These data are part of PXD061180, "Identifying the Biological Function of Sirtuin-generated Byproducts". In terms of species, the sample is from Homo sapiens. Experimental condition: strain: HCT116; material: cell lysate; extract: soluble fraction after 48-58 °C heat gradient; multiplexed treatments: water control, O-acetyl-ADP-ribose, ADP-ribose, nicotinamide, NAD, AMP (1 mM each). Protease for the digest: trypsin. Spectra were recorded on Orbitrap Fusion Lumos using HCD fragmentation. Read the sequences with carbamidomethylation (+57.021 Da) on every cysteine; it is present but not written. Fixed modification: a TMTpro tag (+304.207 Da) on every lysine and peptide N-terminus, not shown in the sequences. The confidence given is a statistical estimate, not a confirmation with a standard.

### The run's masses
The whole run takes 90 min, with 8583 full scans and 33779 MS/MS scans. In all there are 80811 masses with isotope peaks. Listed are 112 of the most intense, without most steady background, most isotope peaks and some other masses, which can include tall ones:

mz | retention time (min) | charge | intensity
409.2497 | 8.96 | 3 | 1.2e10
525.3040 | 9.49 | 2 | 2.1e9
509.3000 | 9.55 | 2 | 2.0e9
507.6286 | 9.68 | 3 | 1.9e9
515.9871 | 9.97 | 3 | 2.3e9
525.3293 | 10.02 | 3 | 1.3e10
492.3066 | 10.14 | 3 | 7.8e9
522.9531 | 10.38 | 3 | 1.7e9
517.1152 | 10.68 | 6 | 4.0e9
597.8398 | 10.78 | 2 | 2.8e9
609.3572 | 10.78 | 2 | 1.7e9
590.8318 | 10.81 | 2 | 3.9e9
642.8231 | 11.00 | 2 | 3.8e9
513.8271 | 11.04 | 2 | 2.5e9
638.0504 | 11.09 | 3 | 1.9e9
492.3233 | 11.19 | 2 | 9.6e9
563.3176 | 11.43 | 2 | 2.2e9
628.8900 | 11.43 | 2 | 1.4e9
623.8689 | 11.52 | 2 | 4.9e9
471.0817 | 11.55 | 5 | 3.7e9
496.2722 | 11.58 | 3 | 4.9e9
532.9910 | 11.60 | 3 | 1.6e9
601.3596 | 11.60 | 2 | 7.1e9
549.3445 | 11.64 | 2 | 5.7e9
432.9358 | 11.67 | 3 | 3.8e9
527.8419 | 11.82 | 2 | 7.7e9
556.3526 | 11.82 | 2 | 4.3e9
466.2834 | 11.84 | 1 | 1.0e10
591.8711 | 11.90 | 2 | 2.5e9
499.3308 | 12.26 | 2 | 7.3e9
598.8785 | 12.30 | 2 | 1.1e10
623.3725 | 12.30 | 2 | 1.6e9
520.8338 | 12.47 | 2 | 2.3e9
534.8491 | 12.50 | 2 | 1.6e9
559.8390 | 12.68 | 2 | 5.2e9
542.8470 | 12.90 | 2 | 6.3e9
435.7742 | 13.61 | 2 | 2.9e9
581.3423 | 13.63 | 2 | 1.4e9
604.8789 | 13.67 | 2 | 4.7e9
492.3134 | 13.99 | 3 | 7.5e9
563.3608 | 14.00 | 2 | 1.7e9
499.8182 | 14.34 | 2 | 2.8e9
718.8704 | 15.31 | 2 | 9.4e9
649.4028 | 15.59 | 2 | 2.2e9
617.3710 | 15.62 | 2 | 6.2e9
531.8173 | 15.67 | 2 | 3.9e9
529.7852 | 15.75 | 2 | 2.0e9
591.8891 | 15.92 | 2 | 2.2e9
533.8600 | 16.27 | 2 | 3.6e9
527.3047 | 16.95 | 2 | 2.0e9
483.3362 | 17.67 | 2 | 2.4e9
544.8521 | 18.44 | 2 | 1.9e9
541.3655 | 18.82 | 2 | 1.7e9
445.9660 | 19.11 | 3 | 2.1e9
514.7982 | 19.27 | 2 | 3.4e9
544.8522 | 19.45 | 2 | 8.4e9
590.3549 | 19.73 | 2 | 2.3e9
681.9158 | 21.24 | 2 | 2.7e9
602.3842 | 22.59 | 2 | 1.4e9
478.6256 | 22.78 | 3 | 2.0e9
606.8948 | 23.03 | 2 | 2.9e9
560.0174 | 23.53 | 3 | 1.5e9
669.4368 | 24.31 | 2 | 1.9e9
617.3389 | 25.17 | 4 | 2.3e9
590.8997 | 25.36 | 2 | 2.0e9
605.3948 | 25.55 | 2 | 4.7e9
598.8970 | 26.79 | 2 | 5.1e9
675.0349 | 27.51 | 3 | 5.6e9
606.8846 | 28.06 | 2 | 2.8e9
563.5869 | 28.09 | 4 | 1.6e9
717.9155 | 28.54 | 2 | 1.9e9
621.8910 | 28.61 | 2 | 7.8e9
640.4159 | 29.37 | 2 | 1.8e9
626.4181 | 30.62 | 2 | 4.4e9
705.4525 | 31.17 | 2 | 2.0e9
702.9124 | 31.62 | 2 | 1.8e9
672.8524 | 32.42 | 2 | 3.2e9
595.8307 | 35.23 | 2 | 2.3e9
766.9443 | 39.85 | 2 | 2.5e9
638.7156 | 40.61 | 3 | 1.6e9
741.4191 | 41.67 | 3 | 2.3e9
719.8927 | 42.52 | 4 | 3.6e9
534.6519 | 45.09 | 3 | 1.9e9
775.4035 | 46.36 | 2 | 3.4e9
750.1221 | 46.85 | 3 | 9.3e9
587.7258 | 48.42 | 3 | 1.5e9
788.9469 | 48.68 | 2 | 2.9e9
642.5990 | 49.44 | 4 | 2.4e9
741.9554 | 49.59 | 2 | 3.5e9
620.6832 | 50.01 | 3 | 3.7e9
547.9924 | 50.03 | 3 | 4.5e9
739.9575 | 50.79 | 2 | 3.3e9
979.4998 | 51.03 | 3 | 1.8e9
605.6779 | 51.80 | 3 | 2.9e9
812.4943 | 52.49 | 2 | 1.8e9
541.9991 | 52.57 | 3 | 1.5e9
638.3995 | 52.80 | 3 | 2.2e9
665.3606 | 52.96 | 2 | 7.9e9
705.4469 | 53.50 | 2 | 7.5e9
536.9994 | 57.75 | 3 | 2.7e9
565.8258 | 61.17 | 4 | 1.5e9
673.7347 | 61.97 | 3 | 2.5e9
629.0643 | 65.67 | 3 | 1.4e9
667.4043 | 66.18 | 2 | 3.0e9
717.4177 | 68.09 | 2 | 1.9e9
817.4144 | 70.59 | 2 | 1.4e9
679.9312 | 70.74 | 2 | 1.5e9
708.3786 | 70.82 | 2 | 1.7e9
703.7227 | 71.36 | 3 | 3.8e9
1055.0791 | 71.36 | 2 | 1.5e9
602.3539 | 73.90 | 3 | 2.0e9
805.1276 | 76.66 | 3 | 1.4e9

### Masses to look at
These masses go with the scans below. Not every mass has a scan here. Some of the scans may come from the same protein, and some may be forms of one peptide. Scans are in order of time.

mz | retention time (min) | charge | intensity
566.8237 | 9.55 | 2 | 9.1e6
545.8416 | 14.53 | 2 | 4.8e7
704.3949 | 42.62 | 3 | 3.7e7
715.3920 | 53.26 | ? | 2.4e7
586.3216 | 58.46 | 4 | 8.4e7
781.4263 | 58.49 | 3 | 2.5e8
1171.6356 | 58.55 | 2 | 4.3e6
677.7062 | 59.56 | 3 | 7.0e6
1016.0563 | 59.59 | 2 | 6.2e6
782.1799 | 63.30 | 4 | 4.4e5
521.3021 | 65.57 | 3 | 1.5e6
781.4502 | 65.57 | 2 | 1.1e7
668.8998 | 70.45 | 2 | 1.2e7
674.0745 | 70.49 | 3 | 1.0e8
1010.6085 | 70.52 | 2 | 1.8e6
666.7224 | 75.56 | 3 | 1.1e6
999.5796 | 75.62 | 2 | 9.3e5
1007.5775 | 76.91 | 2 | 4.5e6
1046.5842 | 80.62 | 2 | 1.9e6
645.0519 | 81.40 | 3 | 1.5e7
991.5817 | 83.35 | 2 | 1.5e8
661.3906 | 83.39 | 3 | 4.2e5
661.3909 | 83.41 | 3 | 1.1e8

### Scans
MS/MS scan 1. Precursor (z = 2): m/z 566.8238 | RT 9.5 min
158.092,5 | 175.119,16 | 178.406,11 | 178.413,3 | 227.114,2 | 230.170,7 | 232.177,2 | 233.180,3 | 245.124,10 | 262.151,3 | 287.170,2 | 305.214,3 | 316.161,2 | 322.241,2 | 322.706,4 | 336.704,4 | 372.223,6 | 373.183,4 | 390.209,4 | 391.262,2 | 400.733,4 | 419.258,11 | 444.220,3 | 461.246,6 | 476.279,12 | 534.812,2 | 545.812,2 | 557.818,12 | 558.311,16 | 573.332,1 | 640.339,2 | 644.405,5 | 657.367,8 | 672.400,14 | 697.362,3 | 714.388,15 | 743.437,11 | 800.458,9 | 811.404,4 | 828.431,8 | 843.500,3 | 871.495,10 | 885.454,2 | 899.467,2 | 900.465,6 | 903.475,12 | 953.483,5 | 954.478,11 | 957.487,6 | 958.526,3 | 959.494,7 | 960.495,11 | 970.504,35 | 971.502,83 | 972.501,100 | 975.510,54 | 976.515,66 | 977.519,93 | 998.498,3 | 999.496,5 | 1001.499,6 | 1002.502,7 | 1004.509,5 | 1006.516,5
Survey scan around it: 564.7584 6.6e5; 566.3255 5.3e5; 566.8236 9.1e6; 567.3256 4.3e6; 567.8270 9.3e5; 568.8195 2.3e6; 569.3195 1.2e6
Best match: NGPVAGASR
Posterior probability: 99%
From: Elongation factor 1-delta (EEF1D, P29692)
Fragment assignments: 175.119 y1+, 558.311 parent-NH3++, 714.388 y8+, 672.400 b4+, 476.279 b2+, 557.818 parent-H2O++, 743.437 b5+, 419.258 b1+, 871.495 b7+, 245.124 y2-NH3+, 800.458 b6+, 657.367 y7+, 461.246 y5+, 644.405 a4+, 158.092 y1-NH3+, 390.209 y4+, 373.183 y4-NH3+, 958.526 b8+, 444.220 y5-NH3+, 843.500 a7+, 305.214 whole tag, 697.362 y8-NH3+, 262.151 y2+, 316.161 y3-NH3+, 391.262 a1+, 640.339 y7-NH3+, 573.332 b3+

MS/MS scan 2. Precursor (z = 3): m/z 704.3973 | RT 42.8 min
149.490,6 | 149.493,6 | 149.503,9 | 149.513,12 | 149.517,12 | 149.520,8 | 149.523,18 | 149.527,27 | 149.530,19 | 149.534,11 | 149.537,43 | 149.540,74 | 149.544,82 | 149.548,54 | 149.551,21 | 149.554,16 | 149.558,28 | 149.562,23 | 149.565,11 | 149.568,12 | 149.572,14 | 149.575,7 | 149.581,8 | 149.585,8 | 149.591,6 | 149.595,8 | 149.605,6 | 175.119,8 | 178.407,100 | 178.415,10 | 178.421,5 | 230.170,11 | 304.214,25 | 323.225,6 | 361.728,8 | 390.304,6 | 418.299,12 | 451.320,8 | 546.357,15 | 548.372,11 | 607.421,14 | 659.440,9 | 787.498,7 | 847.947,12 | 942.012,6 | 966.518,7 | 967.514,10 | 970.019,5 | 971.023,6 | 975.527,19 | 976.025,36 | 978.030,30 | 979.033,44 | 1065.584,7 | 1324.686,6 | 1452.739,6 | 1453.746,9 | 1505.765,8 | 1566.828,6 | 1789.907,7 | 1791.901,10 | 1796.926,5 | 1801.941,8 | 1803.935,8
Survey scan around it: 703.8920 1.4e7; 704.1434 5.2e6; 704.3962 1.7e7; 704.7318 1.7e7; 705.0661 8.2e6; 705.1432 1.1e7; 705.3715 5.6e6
Best match: LQIQCVVEDDKVG
Posterior probability: 50%
From: Elongation factor 1-delta (EEF1D, P29692) (or a close relative), if the peptide is right
Fragment assignments: 304.214 y3++, 546.357 b2+, 607.421 y3+, 418.299 b1+, 1453.746 y10+ M+1, 659.440 b3+, 361.728 y4++, 787.498 b4+, 966.518 y6+, 1065.584 y7+, 390.304 a1+, 1324.686 y9+, 1452.739 y10+

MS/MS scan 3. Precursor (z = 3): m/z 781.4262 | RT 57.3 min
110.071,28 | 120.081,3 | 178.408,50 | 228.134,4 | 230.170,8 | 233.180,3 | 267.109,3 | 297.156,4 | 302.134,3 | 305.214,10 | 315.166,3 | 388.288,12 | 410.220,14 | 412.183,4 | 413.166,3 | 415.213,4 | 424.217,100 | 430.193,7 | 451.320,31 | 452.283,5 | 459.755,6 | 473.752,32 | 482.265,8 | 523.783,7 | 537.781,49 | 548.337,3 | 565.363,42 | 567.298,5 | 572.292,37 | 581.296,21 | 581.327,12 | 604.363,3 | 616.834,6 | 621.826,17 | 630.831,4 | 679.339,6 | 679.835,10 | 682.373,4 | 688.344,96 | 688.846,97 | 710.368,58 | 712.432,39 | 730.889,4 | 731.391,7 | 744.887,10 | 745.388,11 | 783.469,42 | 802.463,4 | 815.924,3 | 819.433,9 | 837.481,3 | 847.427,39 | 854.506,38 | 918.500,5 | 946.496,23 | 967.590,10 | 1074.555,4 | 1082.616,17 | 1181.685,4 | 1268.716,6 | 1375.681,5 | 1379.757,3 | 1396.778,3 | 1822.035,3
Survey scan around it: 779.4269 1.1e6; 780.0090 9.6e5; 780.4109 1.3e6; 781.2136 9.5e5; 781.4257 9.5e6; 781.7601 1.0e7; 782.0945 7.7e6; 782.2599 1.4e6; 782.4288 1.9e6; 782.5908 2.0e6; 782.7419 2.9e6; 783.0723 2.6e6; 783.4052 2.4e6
Best match: FEEHVQSVDIAAFNK
Posterior probability: 99%
From: Elongation factor 1-delta (EEF1D, P29692)
Fragment assignments: 424.217 b4++, 688.846 b9++ M+1, 688.344 b9++, 710.368 b3+, 537.781 b6++, 783.469 y4+, 565.363 y2+, 847.427 b4+, 712.432 y3+, 854.506 y5+, 572.292 b7-H2O++, 473.752 b5++, 451.320 y1+, 110.071 Imm-H, 946.496 b5+, 581.296 b7++, 1082.616 y7+, 621.826 b8-H2O++, 581.327 b2+, 745.388 b10++ M+1, 305.214 whole tag, 967.590 y6+, 744.887 b10++, 679.835 b9-NH3++, 819.433 a4+, 430.193 int. QSVD, 679.339 b9-H2O++, 1268.716 y9+, 452.283 b1+, 918.500 a5+, 1375.681 b9+, 228.134 int. VQ, 297.156 int. VQS-H2O, 682.373 a3+, 1074.555 b6+, 1181.685 y8+, 630.831 b8++, 415.213 b4-H2O++, 1396.778 y10+, 815.924 b12++, 548.337 y2-NH3+, 315.166 int. VQS, 302.134 int. SVD, 837.481 y5-NH3+, 267.109 int. EH, 120.081 Imm-F, 1379.757 y10-NH3+

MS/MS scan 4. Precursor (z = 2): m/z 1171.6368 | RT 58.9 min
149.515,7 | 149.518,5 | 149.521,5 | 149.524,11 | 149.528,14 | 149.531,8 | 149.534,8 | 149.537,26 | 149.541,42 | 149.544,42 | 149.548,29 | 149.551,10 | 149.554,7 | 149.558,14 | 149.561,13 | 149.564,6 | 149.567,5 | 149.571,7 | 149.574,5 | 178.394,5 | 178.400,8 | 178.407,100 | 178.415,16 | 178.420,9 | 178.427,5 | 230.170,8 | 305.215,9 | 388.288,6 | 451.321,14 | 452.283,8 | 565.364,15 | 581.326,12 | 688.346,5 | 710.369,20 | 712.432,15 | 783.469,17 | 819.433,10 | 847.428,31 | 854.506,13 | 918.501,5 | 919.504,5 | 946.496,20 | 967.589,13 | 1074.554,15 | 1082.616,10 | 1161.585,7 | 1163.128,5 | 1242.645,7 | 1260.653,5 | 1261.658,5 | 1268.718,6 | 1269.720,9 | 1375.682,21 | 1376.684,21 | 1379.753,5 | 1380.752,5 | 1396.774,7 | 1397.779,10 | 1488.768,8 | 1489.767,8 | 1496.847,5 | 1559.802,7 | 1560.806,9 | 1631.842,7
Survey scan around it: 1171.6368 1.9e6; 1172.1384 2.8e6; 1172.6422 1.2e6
The same neutral mass as scan 3, in a different charge state, but 2 min later. Recurring here: scan 3's y2+, y3+, y4+, y5+, y6+, y7+, y9+ and y10+.
Best match: FEEHVQSVDIAAFNK
Posterior probability: 99%
From: Elongation factor 1-delta (EEF1D, P29692)
Fragment assignments: 847.428 b4+, 1376.684 b9+ M+1, 1375.682 b9+, 710.369 b3+, 946.496 b5+, 783.469 y4+, 1074.554 b6+, 712.432 y3+, 565.364 y2+, 451.321 y1+, 854.506 y5+, 967.589 y6+, 581.326 b2+, 1082.616 y7+, 819.433 a4+, 1397.779 y10+ M+1, 1560.806 b11+ M+1, 305.215 whole tag, 1269.720 y9+ M+1, 1489.767 b10+ M+1, 452.283 b1+, 1488.768 b10+, 1396.774 y10+, 1559.802 b11+, 1161.585 b7+, 1242.645 b8-H2O+, 1268.718 y9+, 1380.752 y10-NH3+ M+1, 919.504 a5+ M+1, 1163.128 parent-NH3++, 918.501 a5+, 1261.658 b8+ M+1, 1379.753 y10-NH3+, 688.346 b9++, 1260.653 b8+

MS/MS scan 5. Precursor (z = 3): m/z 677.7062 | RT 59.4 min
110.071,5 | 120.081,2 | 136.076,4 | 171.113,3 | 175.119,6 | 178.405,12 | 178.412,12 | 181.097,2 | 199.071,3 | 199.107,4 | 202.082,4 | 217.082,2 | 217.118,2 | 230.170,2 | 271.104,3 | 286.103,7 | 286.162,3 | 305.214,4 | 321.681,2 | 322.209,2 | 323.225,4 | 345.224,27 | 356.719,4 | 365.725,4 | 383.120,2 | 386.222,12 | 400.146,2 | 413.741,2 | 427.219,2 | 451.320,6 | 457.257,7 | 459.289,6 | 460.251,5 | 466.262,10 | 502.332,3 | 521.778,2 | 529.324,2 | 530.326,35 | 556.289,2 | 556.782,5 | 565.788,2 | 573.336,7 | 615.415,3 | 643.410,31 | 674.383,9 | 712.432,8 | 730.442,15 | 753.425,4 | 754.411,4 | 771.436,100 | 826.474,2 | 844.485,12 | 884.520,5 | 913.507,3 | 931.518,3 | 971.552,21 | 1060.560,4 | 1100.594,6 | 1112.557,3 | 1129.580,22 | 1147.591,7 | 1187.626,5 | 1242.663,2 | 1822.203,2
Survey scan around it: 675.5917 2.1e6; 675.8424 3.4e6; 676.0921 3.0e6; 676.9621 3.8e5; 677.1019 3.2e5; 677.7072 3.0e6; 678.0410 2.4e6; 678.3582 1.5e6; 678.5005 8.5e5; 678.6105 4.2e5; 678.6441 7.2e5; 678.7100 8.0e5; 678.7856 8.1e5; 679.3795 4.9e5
Best match: PGALSNSESIPTIDGLR
Posterior probability: 99%
From: STAM-binding protein (STAMBP, O95630)
Fragment assignments: 771.436 y7+, 530.326 b3+, 643.410 b4+, 345.224 y3+, 1129.580 b9-H2O+, 971.552 y9+, 730.442 b5+, 844.485 b6+, 386.222 y7++, 674.383 y6+, 712.432 b5-H2O+, 1147.591 b9+, 573.336 y5+, 175.119 y1+, 459.289 b2+, 1100.594 y10+, 884.520 y8+, 1187.626 y11+, 460.251 y4+, 202.082 int. SN, 1060.560 b8+, 753.425 y7-H2O+, 305.214 whole tag, 754.411 y7-NH3+, 199.107 int. PT, 913.507 b7-H2O+, 931.518 b7+, 502.332 a3+, 615.415 a4+, 171.113 int. GL, 199.071 int. SE-H2O, 217.082 int. SE, 427.219 int. ESIP, 826.474 b6-H2O+, 1242.663 b10-H2O+, 181.097 int. PT-H2O

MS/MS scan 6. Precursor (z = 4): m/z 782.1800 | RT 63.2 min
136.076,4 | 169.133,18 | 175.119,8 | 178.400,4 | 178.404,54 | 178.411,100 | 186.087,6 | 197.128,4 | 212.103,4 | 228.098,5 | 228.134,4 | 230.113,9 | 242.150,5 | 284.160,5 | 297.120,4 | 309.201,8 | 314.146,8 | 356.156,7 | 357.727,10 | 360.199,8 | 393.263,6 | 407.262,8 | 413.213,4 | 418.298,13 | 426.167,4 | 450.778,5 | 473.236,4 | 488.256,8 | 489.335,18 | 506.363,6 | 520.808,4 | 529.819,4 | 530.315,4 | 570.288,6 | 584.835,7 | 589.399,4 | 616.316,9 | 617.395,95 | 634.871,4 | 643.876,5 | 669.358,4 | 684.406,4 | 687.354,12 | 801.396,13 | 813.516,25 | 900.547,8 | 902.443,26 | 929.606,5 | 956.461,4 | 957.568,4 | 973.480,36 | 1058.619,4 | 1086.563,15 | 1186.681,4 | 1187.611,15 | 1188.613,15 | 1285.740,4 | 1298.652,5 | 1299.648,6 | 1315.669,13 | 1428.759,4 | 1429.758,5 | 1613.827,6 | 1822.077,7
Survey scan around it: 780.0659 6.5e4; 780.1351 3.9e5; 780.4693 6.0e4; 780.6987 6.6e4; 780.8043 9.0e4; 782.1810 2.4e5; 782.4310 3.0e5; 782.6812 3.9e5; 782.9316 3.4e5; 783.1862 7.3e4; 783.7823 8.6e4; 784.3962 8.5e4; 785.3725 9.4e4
Best match: LAQPVSGTQVVQGQIQTLATNAQQGQR
Posterior probability: 99%
From: Nuclear transcription factor Y subunit gamma (NFYC, Q13952)
Fragment assignments: 617.395 b3+, 973.480 y9+, 902.443 y8+, 813.516 b5+, 489.335 b2+, 169.133 int. PV-CO, 1188.613 y11+ M+1, 1086.563 y10+, 1187.611 y11+, 801.396 y7+, 418.298 b1+, 1315.669 y12+, 687.354 y6+, 616.316 y5+, 230.113 int. TQ, 488.256 y4+, 314.146 int. QGQ, 360.199 y3+, 175.119 y1+, 900.547 b6+, 1613.827 y15+, 1299.648 y12-NH3+ M+1, 570.288 int. PVSGTQ, 186.087 int. QG, 1429.758 y13+ M+1, 1298.652 y12-NH3+, 242.150 int. QI, 284.160 int. PVS, 1285.740 b10+, 197.128 int. PV, 212.103 int. TQ-H2O, 1186.681 b9+, 957.568 b7+, 956.461 y9-NH3+, 589.399 a3+, 413.213 int. VQGQ, 228.134 int. QV, 1058.619 b8+, 1428.759 y13+

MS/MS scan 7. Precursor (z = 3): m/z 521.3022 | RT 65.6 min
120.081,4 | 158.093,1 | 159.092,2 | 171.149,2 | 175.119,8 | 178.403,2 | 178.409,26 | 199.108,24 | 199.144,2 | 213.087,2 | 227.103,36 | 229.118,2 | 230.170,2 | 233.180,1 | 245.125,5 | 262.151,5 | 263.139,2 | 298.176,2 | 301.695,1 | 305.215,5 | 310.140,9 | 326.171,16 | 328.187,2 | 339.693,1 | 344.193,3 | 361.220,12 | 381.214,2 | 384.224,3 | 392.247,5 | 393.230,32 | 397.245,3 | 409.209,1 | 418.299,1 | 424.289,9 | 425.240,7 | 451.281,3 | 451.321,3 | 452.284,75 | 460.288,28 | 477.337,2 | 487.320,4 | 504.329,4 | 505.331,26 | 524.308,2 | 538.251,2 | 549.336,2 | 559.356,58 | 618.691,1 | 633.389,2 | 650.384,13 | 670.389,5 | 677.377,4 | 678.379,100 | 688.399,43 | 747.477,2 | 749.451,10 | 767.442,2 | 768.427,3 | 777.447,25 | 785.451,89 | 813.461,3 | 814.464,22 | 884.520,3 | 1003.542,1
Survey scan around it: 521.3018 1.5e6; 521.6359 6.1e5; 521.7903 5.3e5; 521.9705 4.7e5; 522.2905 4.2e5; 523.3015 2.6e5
Best match: FPEVPEVVVSR
Posterior probability: 99%
From: TGF-beta-activated kinase 1 and MAP3K7-binding protein 2 (TAB2, Q9NYJ8)
Fragment assignments: 678.379 b3+, 785.451 y7+, 452.284 b1+, 559.356 y5+, 688.399 y6+, 227.103 int. PE, 393.230 y7++, 460.288 y4+, 777.447 b4+, 199.108 int. PE-CO, 326.171 int. PEV, 650.384 a3+, 361.220 y3+, 749.451 a4+, 424.289 a1+, 175.119 y1+, 425.240 int. VPEV, 305.215 whole tag, 245.125 y2-NH3+, 262.151 y2+, 670.389 y6-H2O+, 120.081 Imm-F, 344.193 y3-NH3+, 384.224 y7-H2O++, 768.427 y7-NH3+, 884.520 y8+, 549.336 b2+, 767.442 y7-H2O+, 171.149 int. VV-CO, 229.118 int. EV, 524.308 int. PEVVV, 199.144 int. VV, 328.187 int. EVV, 1003.542 b6+, 158.093 y1-NH3+

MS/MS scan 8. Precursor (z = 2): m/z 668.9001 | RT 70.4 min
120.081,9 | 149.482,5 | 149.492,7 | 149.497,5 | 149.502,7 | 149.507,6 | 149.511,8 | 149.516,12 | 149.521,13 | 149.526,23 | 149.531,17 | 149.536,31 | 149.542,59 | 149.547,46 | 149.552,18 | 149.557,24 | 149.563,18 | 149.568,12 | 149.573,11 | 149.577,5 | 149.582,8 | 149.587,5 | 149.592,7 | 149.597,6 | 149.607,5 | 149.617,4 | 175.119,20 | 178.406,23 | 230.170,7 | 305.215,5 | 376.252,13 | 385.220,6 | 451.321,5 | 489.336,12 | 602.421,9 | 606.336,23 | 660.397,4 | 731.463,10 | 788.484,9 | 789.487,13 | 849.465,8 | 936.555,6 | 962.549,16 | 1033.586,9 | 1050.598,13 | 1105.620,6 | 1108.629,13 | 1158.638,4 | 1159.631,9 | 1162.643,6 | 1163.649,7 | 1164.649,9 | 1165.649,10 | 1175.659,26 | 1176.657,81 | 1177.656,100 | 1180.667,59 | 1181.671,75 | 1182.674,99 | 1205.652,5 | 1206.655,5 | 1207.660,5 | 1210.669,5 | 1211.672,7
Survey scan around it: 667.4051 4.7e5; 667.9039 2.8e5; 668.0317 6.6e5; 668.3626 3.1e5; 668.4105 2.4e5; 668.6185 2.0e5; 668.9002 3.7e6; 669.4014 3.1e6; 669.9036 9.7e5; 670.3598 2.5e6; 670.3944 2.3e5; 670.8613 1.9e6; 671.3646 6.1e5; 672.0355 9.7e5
Best match: ALLEGFNIR
Posterior probability: 80%
From: Vacuolar protein sorting-associated protein 33B (VPS33B, Q9H267), if the peptide is right
Fragment assignments: 606.336 y5+, 175.119 y1+, 376.252 b1+, 489.336 b2+, 731.463 b4+, 602.421 b3+, 120.081 Imm-F, 788.484 b5+, 385.220 y3-NH3+, 305.215 whole tag

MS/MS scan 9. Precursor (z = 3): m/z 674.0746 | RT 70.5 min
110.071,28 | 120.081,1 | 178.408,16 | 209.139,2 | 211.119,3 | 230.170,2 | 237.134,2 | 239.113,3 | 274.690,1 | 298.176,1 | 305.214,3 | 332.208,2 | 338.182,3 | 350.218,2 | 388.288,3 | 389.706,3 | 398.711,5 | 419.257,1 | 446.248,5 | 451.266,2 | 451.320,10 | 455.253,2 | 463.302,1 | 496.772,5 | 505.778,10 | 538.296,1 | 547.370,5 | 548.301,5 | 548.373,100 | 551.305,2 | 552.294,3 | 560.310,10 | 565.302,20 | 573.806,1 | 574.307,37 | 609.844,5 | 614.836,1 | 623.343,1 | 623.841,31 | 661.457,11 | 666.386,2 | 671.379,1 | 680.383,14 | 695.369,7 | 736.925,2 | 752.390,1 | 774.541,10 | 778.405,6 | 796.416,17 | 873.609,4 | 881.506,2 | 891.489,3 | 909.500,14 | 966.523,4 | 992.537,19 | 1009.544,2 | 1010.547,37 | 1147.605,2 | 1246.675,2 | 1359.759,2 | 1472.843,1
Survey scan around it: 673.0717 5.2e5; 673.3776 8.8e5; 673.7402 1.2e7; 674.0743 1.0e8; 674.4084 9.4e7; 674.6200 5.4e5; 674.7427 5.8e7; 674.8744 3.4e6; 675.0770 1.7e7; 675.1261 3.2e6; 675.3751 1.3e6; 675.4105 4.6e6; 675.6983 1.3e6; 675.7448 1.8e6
Best match: NEFTITHVLIPK
Posterior probability: 99%
From: STAM-binding protein (STAMBP, O95630)
Fragment assignments: 548.373 y2+, 1010.547 b6+, 574.307 b7++, 623.841 b8++, 110.071 Imm-H, 565.302 b7-H2O++, 992.537 b6-H2O+, 796.416 b4+, 680.383 b9++, 909.500 b5+, 661.457 y3+, 774.541 y4+, 451.320 y1+, 695.369 b3+, 778.405 b4-H2O+, 548.301 b2+, 873.609 y5+, 338.182 int. THV, 891.489 b5-H2O+, 211.119 int. TH-CO, 239.113 int. TH, 305.214 whole tag, 209.139 int. HV-CO, 237.134 int. HV, 1147.605 b7+, 881.506 a5+, 350.218 int. HVL, 1359.759 b9+, 736.925 b10++, 451.266 int. ITHV, 1246.675 b8+, 614.836 b8-H2O++, 274.690 y2++, 1472.843 b10+, 671.379 b9-H2O++, 120.081 Imm-F, 419.257 b1+, 463.302 int. HVLI

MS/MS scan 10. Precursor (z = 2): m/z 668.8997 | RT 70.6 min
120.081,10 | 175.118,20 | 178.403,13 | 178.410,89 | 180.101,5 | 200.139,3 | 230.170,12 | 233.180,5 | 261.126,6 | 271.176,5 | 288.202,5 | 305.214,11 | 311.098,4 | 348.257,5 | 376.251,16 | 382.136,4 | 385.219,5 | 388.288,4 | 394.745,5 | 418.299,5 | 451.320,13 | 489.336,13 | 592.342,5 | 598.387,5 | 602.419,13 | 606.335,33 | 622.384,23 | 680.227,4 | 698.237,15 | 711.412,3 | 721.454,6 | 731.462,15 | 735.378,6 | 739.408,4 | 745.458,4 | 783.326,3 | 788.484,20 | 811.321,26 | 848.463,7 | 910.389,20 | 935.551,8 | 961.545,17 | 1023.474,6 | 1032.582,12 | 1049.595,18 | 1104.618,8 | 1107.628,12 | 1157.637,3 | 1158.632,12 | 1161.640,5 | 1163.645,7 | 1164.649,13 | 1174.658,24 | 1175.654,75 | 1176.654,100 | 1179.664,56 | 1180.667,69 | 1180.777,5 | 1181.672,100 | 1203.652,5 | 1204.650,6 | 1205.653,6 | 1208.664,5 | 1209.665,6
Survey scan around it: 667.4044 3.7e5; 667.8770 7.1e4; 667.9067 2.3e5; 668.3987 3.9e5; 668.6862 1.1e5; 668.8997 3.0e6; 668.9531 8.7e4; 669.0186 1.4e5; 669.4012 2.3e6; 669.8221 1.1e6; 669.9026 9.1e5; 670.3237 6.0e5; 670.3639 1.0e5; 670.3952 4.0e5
Best match: ALLEGFNIR
Posterior probability: 99%
From: Vacuolar protein sorting-associated protein 33B (VPS33B, Q9H267)
Fragment assignments: 606.335 y5+, 788.484 b5+, 175.118 y1+, 1049.595 b7+, 961.545 y8+, 376.251 b1+, 731.462 b4+, 602.419 b3+, 489.336 b2+, 305.214 whole tag, 120.081 Imm-F, 935.551 b6+, 848.463 y7+, 735.378 y6+, 348.257 a1+, 385.219 y3-NH3+, 271.176 y2-NH3+, 288.202 y2+

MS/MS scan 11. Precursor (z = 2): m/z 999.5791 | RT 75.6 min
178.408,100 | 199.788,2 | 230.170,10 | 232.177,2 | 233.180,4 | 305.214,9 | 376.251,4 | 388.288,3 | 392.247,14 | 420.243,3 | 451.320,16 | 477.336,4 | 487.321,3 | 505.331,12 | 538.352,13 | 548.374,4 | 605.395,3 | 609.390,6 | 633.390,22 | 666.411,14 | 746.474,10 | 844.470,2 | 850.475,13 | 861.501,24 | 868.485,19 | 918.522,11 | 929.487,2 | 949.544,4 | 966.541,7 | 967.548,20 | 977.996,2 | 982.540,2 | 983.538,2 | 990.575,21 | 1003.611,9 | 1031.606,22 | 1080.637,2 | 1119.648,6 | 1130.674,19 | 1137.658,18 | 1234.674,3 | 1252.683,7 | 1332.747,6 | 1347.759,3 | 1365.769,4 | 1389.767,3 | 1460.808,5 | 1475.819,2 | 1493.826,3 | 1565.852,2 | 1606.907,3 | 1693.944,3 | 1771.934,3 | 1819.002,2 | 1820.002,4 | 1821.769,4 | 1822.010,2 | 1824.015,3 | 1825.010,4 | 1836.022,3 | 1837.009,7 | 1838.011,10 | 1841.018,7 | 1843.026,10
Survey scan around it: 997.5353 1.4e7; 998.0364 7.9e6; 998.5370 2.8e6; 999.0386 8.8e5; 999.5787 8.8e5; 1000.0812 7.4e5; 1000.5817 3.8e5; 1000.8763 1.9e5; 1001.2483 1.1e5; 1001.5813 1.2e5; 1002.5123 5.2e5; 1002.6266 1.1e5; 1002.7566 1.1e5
Best match: SIQLDGLVW(ox)GASK
Posterior probability: 90%
From: Elongation factor 1-delta (EEF1D, P29692)
Fragment assignments: 861.501 b5+, 633.390 b3+, 1031.606 b7+, 990.575 parent-H2O++, 967.548 y6+, 1130.674 b8+, 868.485 y5+, 1137.658 y8+, 451.320 y1+, 392.247 b1+, 666.411 y4+, 538.352 y2+, 850.475 y5-H2O+, 505.331 b2+, 918.522 b6+, 746.474 b4+, 1003.611 a7+, 305.214 whole tag, 1252.683 y9+, 609.390 y3+, 1332.747 b9+, 1119.648 y8-H2O+, 1460.808 b11+, 949.544 y6-H2O+, 1365.769 y10+, 477.336 a2+, 1493.826 y11+, 1234.674 y9-H2O+, 1389.767 b10+, 487.321 b2-H2O+, 1347.759 y10-H2O+, 605.395 a3+, 1606.907 y12+, 1080.637 y7+, 1475.819 y11-H2O+, 844.470 b5-NH3+

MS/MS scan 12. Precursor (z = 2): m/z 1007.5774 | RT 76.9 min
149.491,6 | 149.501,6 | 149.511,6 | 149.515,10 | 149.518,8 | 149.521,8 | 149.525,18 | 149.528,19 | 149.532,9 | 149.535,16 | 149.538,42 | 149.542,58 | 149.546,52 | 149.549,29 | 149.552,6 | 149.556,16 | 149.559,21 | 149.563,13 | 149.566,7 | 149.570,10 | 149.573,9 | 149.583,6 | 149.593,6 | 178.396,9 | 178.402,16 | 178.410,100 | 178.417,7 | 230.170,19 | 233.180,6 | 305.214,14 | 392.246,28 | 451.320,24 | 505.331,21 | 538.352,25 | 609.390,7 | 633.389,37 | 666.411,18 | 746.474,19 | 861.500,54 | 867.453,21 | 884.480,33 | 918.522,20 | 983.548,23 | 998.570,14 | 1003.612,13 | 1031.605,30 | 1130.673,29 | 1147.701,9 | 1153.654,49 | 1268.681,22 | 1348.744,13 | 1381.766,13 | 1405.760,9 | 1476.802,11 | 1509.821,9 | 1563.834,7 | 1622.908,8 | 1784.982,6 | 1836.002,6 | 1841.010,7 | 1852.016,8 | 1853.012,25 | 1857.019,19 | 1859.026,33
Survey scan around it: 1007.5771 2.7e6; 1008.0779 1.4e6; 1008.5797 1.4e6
Against scan 11, this peptide measures about 16.00 Da heavier. Recurring here: scan 11's b5+, b6+, b7+, b8+, y1+, y2+, y3+ and y4+. Moved by the same mass: scan 11's b9+ to 1348.744, b10+ to 1405.760, b11+ to 1476.802, y5+ to 884.480, y6+ to 983.548.
Best match: SIQLDGLVW(diox)GASK
Posterior probability: 90%
From: Elongation factor 1-delta (EEF1D, P29692)
Fragment assignments: 861.500 b5+, 1153.654 y8+, 633.389 b3+, 884.480 y5+, 1031.605 b7+, 1130.673 b8+, 392.246 b1+, 538.352 y2+, 451.320 y1+, 983.548 y6+, 1268.681 y9+, 505.331 b2+, 867.453 y5-NH3+, 918.522 b6+, 746.474 b4+, 666.411 y4+, 998.570 parent-H2O++, 305.214 whole tag, 1381.766 y10+, 1003.612 a7+, 1348.744 b9+, 1476.802 b11+, 1405.760 b10+, 1509.821 y11+, 1622.908 y12+, 609.390 y3+, 1563.834 b12+

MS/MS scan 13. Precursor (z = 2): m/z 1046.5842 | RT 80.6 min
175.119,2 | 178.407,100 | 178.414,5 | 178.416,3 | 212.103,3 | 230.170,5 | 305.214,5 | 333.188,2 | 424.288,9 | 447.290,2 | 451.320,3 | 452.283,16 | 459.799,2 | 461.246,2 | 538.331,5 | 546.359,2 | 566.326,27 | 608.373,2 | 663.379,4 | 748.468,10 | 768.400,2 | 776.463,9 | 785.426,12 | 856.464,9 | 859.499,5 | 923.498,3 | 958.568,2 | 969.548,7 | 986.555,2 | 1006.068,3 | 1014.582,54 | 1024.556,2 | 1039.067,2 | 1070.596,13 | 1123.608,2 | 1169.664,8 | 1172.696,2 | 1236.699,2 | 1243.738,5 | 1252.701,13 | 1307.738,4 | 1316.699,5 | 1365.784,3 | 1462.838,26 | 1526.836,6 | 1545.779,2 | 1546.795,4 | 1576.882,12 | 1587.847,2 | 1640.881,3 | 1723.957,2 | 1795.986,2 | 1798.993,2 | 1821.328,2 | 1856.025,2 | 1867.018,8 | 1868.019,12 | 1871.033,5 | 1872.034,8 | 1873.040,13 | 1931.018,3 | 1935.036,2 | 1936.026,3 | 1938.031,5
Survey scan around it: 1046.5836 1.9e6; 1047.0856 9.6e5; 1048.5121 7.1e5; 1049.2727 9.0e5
Best match: FNPIM(ox)VTLAPNIQTGR
Posterior probability: 99%
From: TGF-beta-activated kinase 1 and MAP3K7-binding protein 2 (TAB2, Q9NYJ8)
Fragment assignments: 1014.582 parent-CH4SO++, 566.326 b2+, 1462.838 y14-CH4SO+, 452.283 b1+, 1252.701 y12-CH4SO+, 1070.596 y10+, 1576.882 y15-CH4SO+, 785.426 y7+, 748.468 a4+, 424.288 a1+, 856.464 y8+, 776.463 b4+, 1169.664 y11+, 969.548 y9+, 1526.836 y14+, 859.499 b5-CH4SO+, 305.214 whole tag, 1316.699 y12+, 1243.738 b9-CH4SO+, 538.331 a2+, 663.379 b3+, 1307.738 b9+, 1365.784 y13-CH4SO+, 1640.881 y15+, 923.498 b5+, 958.568 b6-CH4SO+, 1236.699 b8+, 461.246 y4+, 1172.696 b8-CH4SO+, 175.119 y1+, 1123.608 b7+, 333.188 y3+, 768.400 y7-NH3+

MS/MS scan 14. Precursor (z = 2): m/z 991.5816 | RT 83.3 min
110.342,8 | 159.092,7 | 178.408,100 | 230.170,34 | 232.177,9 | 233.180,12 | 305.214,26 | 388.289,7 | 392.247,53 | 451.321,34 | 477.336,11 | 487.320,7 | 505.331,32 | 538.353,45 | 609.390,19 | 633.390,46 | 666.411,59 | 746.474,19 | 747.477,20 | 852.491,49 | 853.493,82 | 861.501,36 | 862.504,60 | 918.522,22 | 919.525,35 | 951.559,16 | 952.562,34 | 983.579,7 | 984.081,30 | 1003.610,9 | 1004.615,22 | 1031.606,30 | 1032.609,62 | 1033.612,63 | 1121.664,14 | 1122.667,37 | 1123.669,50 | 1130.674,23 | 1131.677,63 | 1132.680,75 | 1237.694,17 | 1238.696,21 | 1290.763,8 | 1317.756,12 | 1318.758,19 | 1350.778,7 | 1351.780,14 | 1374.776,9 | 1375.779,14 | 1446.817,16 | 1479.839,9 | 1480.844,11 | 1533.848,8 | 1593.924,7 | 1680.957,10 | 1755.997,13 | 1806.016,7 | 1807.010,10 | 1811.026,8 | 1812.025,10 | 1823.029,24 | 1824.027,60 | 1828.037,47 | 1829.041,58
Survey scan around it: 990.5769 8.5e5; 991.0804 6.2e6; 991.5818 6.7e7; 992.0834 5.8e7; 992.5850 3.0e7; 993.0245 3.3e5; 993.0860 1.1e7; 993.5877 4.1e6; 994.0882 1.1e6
Compared with scan 11, this peptide measures about 16.00 Da lighter. Shared peaks include that scan's b5+, b6+, b7+, b8+, y1+, y2+, y3+ and y4+. Moved by the same mass: that scan's y5+ to 852.491, y6+ to 951.559, y8+ to 1121.664.
Best match: SIQLDGLVWGASK
Posterior probability: 99%
From: Elongation factor 1-delta (EEF1D, P29692)
Fragment assignments: 666.411 y4+, 392.247 b1+, 852.491 y5+, 633.390 b3+, 538.353 y2+, 861.501 b5+, 451.321 y1+, 505.331 b2+, 1031.606 b7+, 305.214 whole tag, 1130.674 b8+, 918.522 b6+, 609.390 y3+, 746.474 b4+, 951.559 y6+, 1121.664 y8+, 477.336 a2+, 1003.610 a7+, 159.092 Imm-W, 487.320 b2-H2O+

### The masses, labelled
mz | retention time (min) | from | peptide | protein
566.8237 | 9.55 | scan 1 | NGPVAGASR | EEF1D
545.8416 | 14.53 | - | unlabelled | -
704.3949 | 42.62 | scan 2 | LQIQCVVEDDKVG (uncertain) | EEF1D (or a close relative), if the peptide is right
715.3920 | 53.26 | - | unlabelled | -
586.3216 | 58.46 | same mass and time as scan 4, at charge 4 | FEEHVQSVDIAAFNK | EEF1D
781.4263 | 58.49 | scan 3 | FEEHVQSVDIAAFNK | EEF1D
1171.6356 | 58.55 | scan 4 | FEEHVQSVDIAAFNK | EEF1D
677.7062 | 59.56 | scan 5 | PGALSNSESIPTIDGLR | STAMBP
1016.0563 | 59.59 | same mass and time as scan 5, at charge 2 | PGALSNSESIPTIDGLR | STAMBP
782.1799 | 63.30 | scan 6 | LAQPVSGTQVVQGQIQTLATNAQQGQR | NFYC
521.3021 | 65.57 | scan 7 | FPEVPEVVVSR | TAB2
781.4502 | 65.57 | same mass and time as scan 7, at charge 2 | FPEVPEVVVSR | TAB2
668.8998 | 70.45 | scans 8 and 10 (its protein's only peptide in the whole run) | ALLEGFNIR | VPS33B (rests on one peptide)
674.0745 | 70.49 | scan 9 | NEFTITHVLIPK | STAMBP
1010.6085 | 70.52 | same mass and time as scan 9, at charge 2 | NEFTITHVLIPK | STAMBP
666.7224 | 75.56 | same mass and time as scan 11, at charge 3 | SIQLDGLVW(ox)GASK | EEF1D
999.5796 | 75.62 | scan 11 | SIQLDGLVW(ox)GASK | EEF1D
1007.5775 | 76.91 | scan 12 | SIQLDGLVW(diox)GASK | EEF1D
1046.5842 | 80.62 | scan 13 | FNPIM(ox)VTLAPNIQTGR | TAB2
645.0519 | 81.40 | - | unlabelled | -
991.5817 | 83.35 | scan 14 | SIQLDGLVWGASK | EEF1D
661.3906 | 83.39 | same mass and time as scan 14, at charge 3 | SIQLDGLVWGASK | EEF1D
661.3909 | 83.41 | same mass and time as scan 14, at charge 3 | SIQLDGLVWGASK | EEF1D

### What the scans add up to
- Scans 1, 3, 4, 11, 12 and 14: 3 peptides of Elongation factor 1-delta (EEF1D, P29692). These scans cover residues 30-38, 220-232 and 266-280 of its 281 residues. Scan 2 may belong here too.
- Scans 5 and 9: 2 peptides of STAM-binding protein (STAMBP, O95630). These scans cover residues 239-255 and 292-303 of its 424 residues.
- Scans 7 and 13: 2 peptides of TGF-beta-activated kinase 1 and MAP3K7-binding protein 2 (TAB2, Q9NYJ8). These scans cover residues 20-30 and 174-189 of its 693 residues.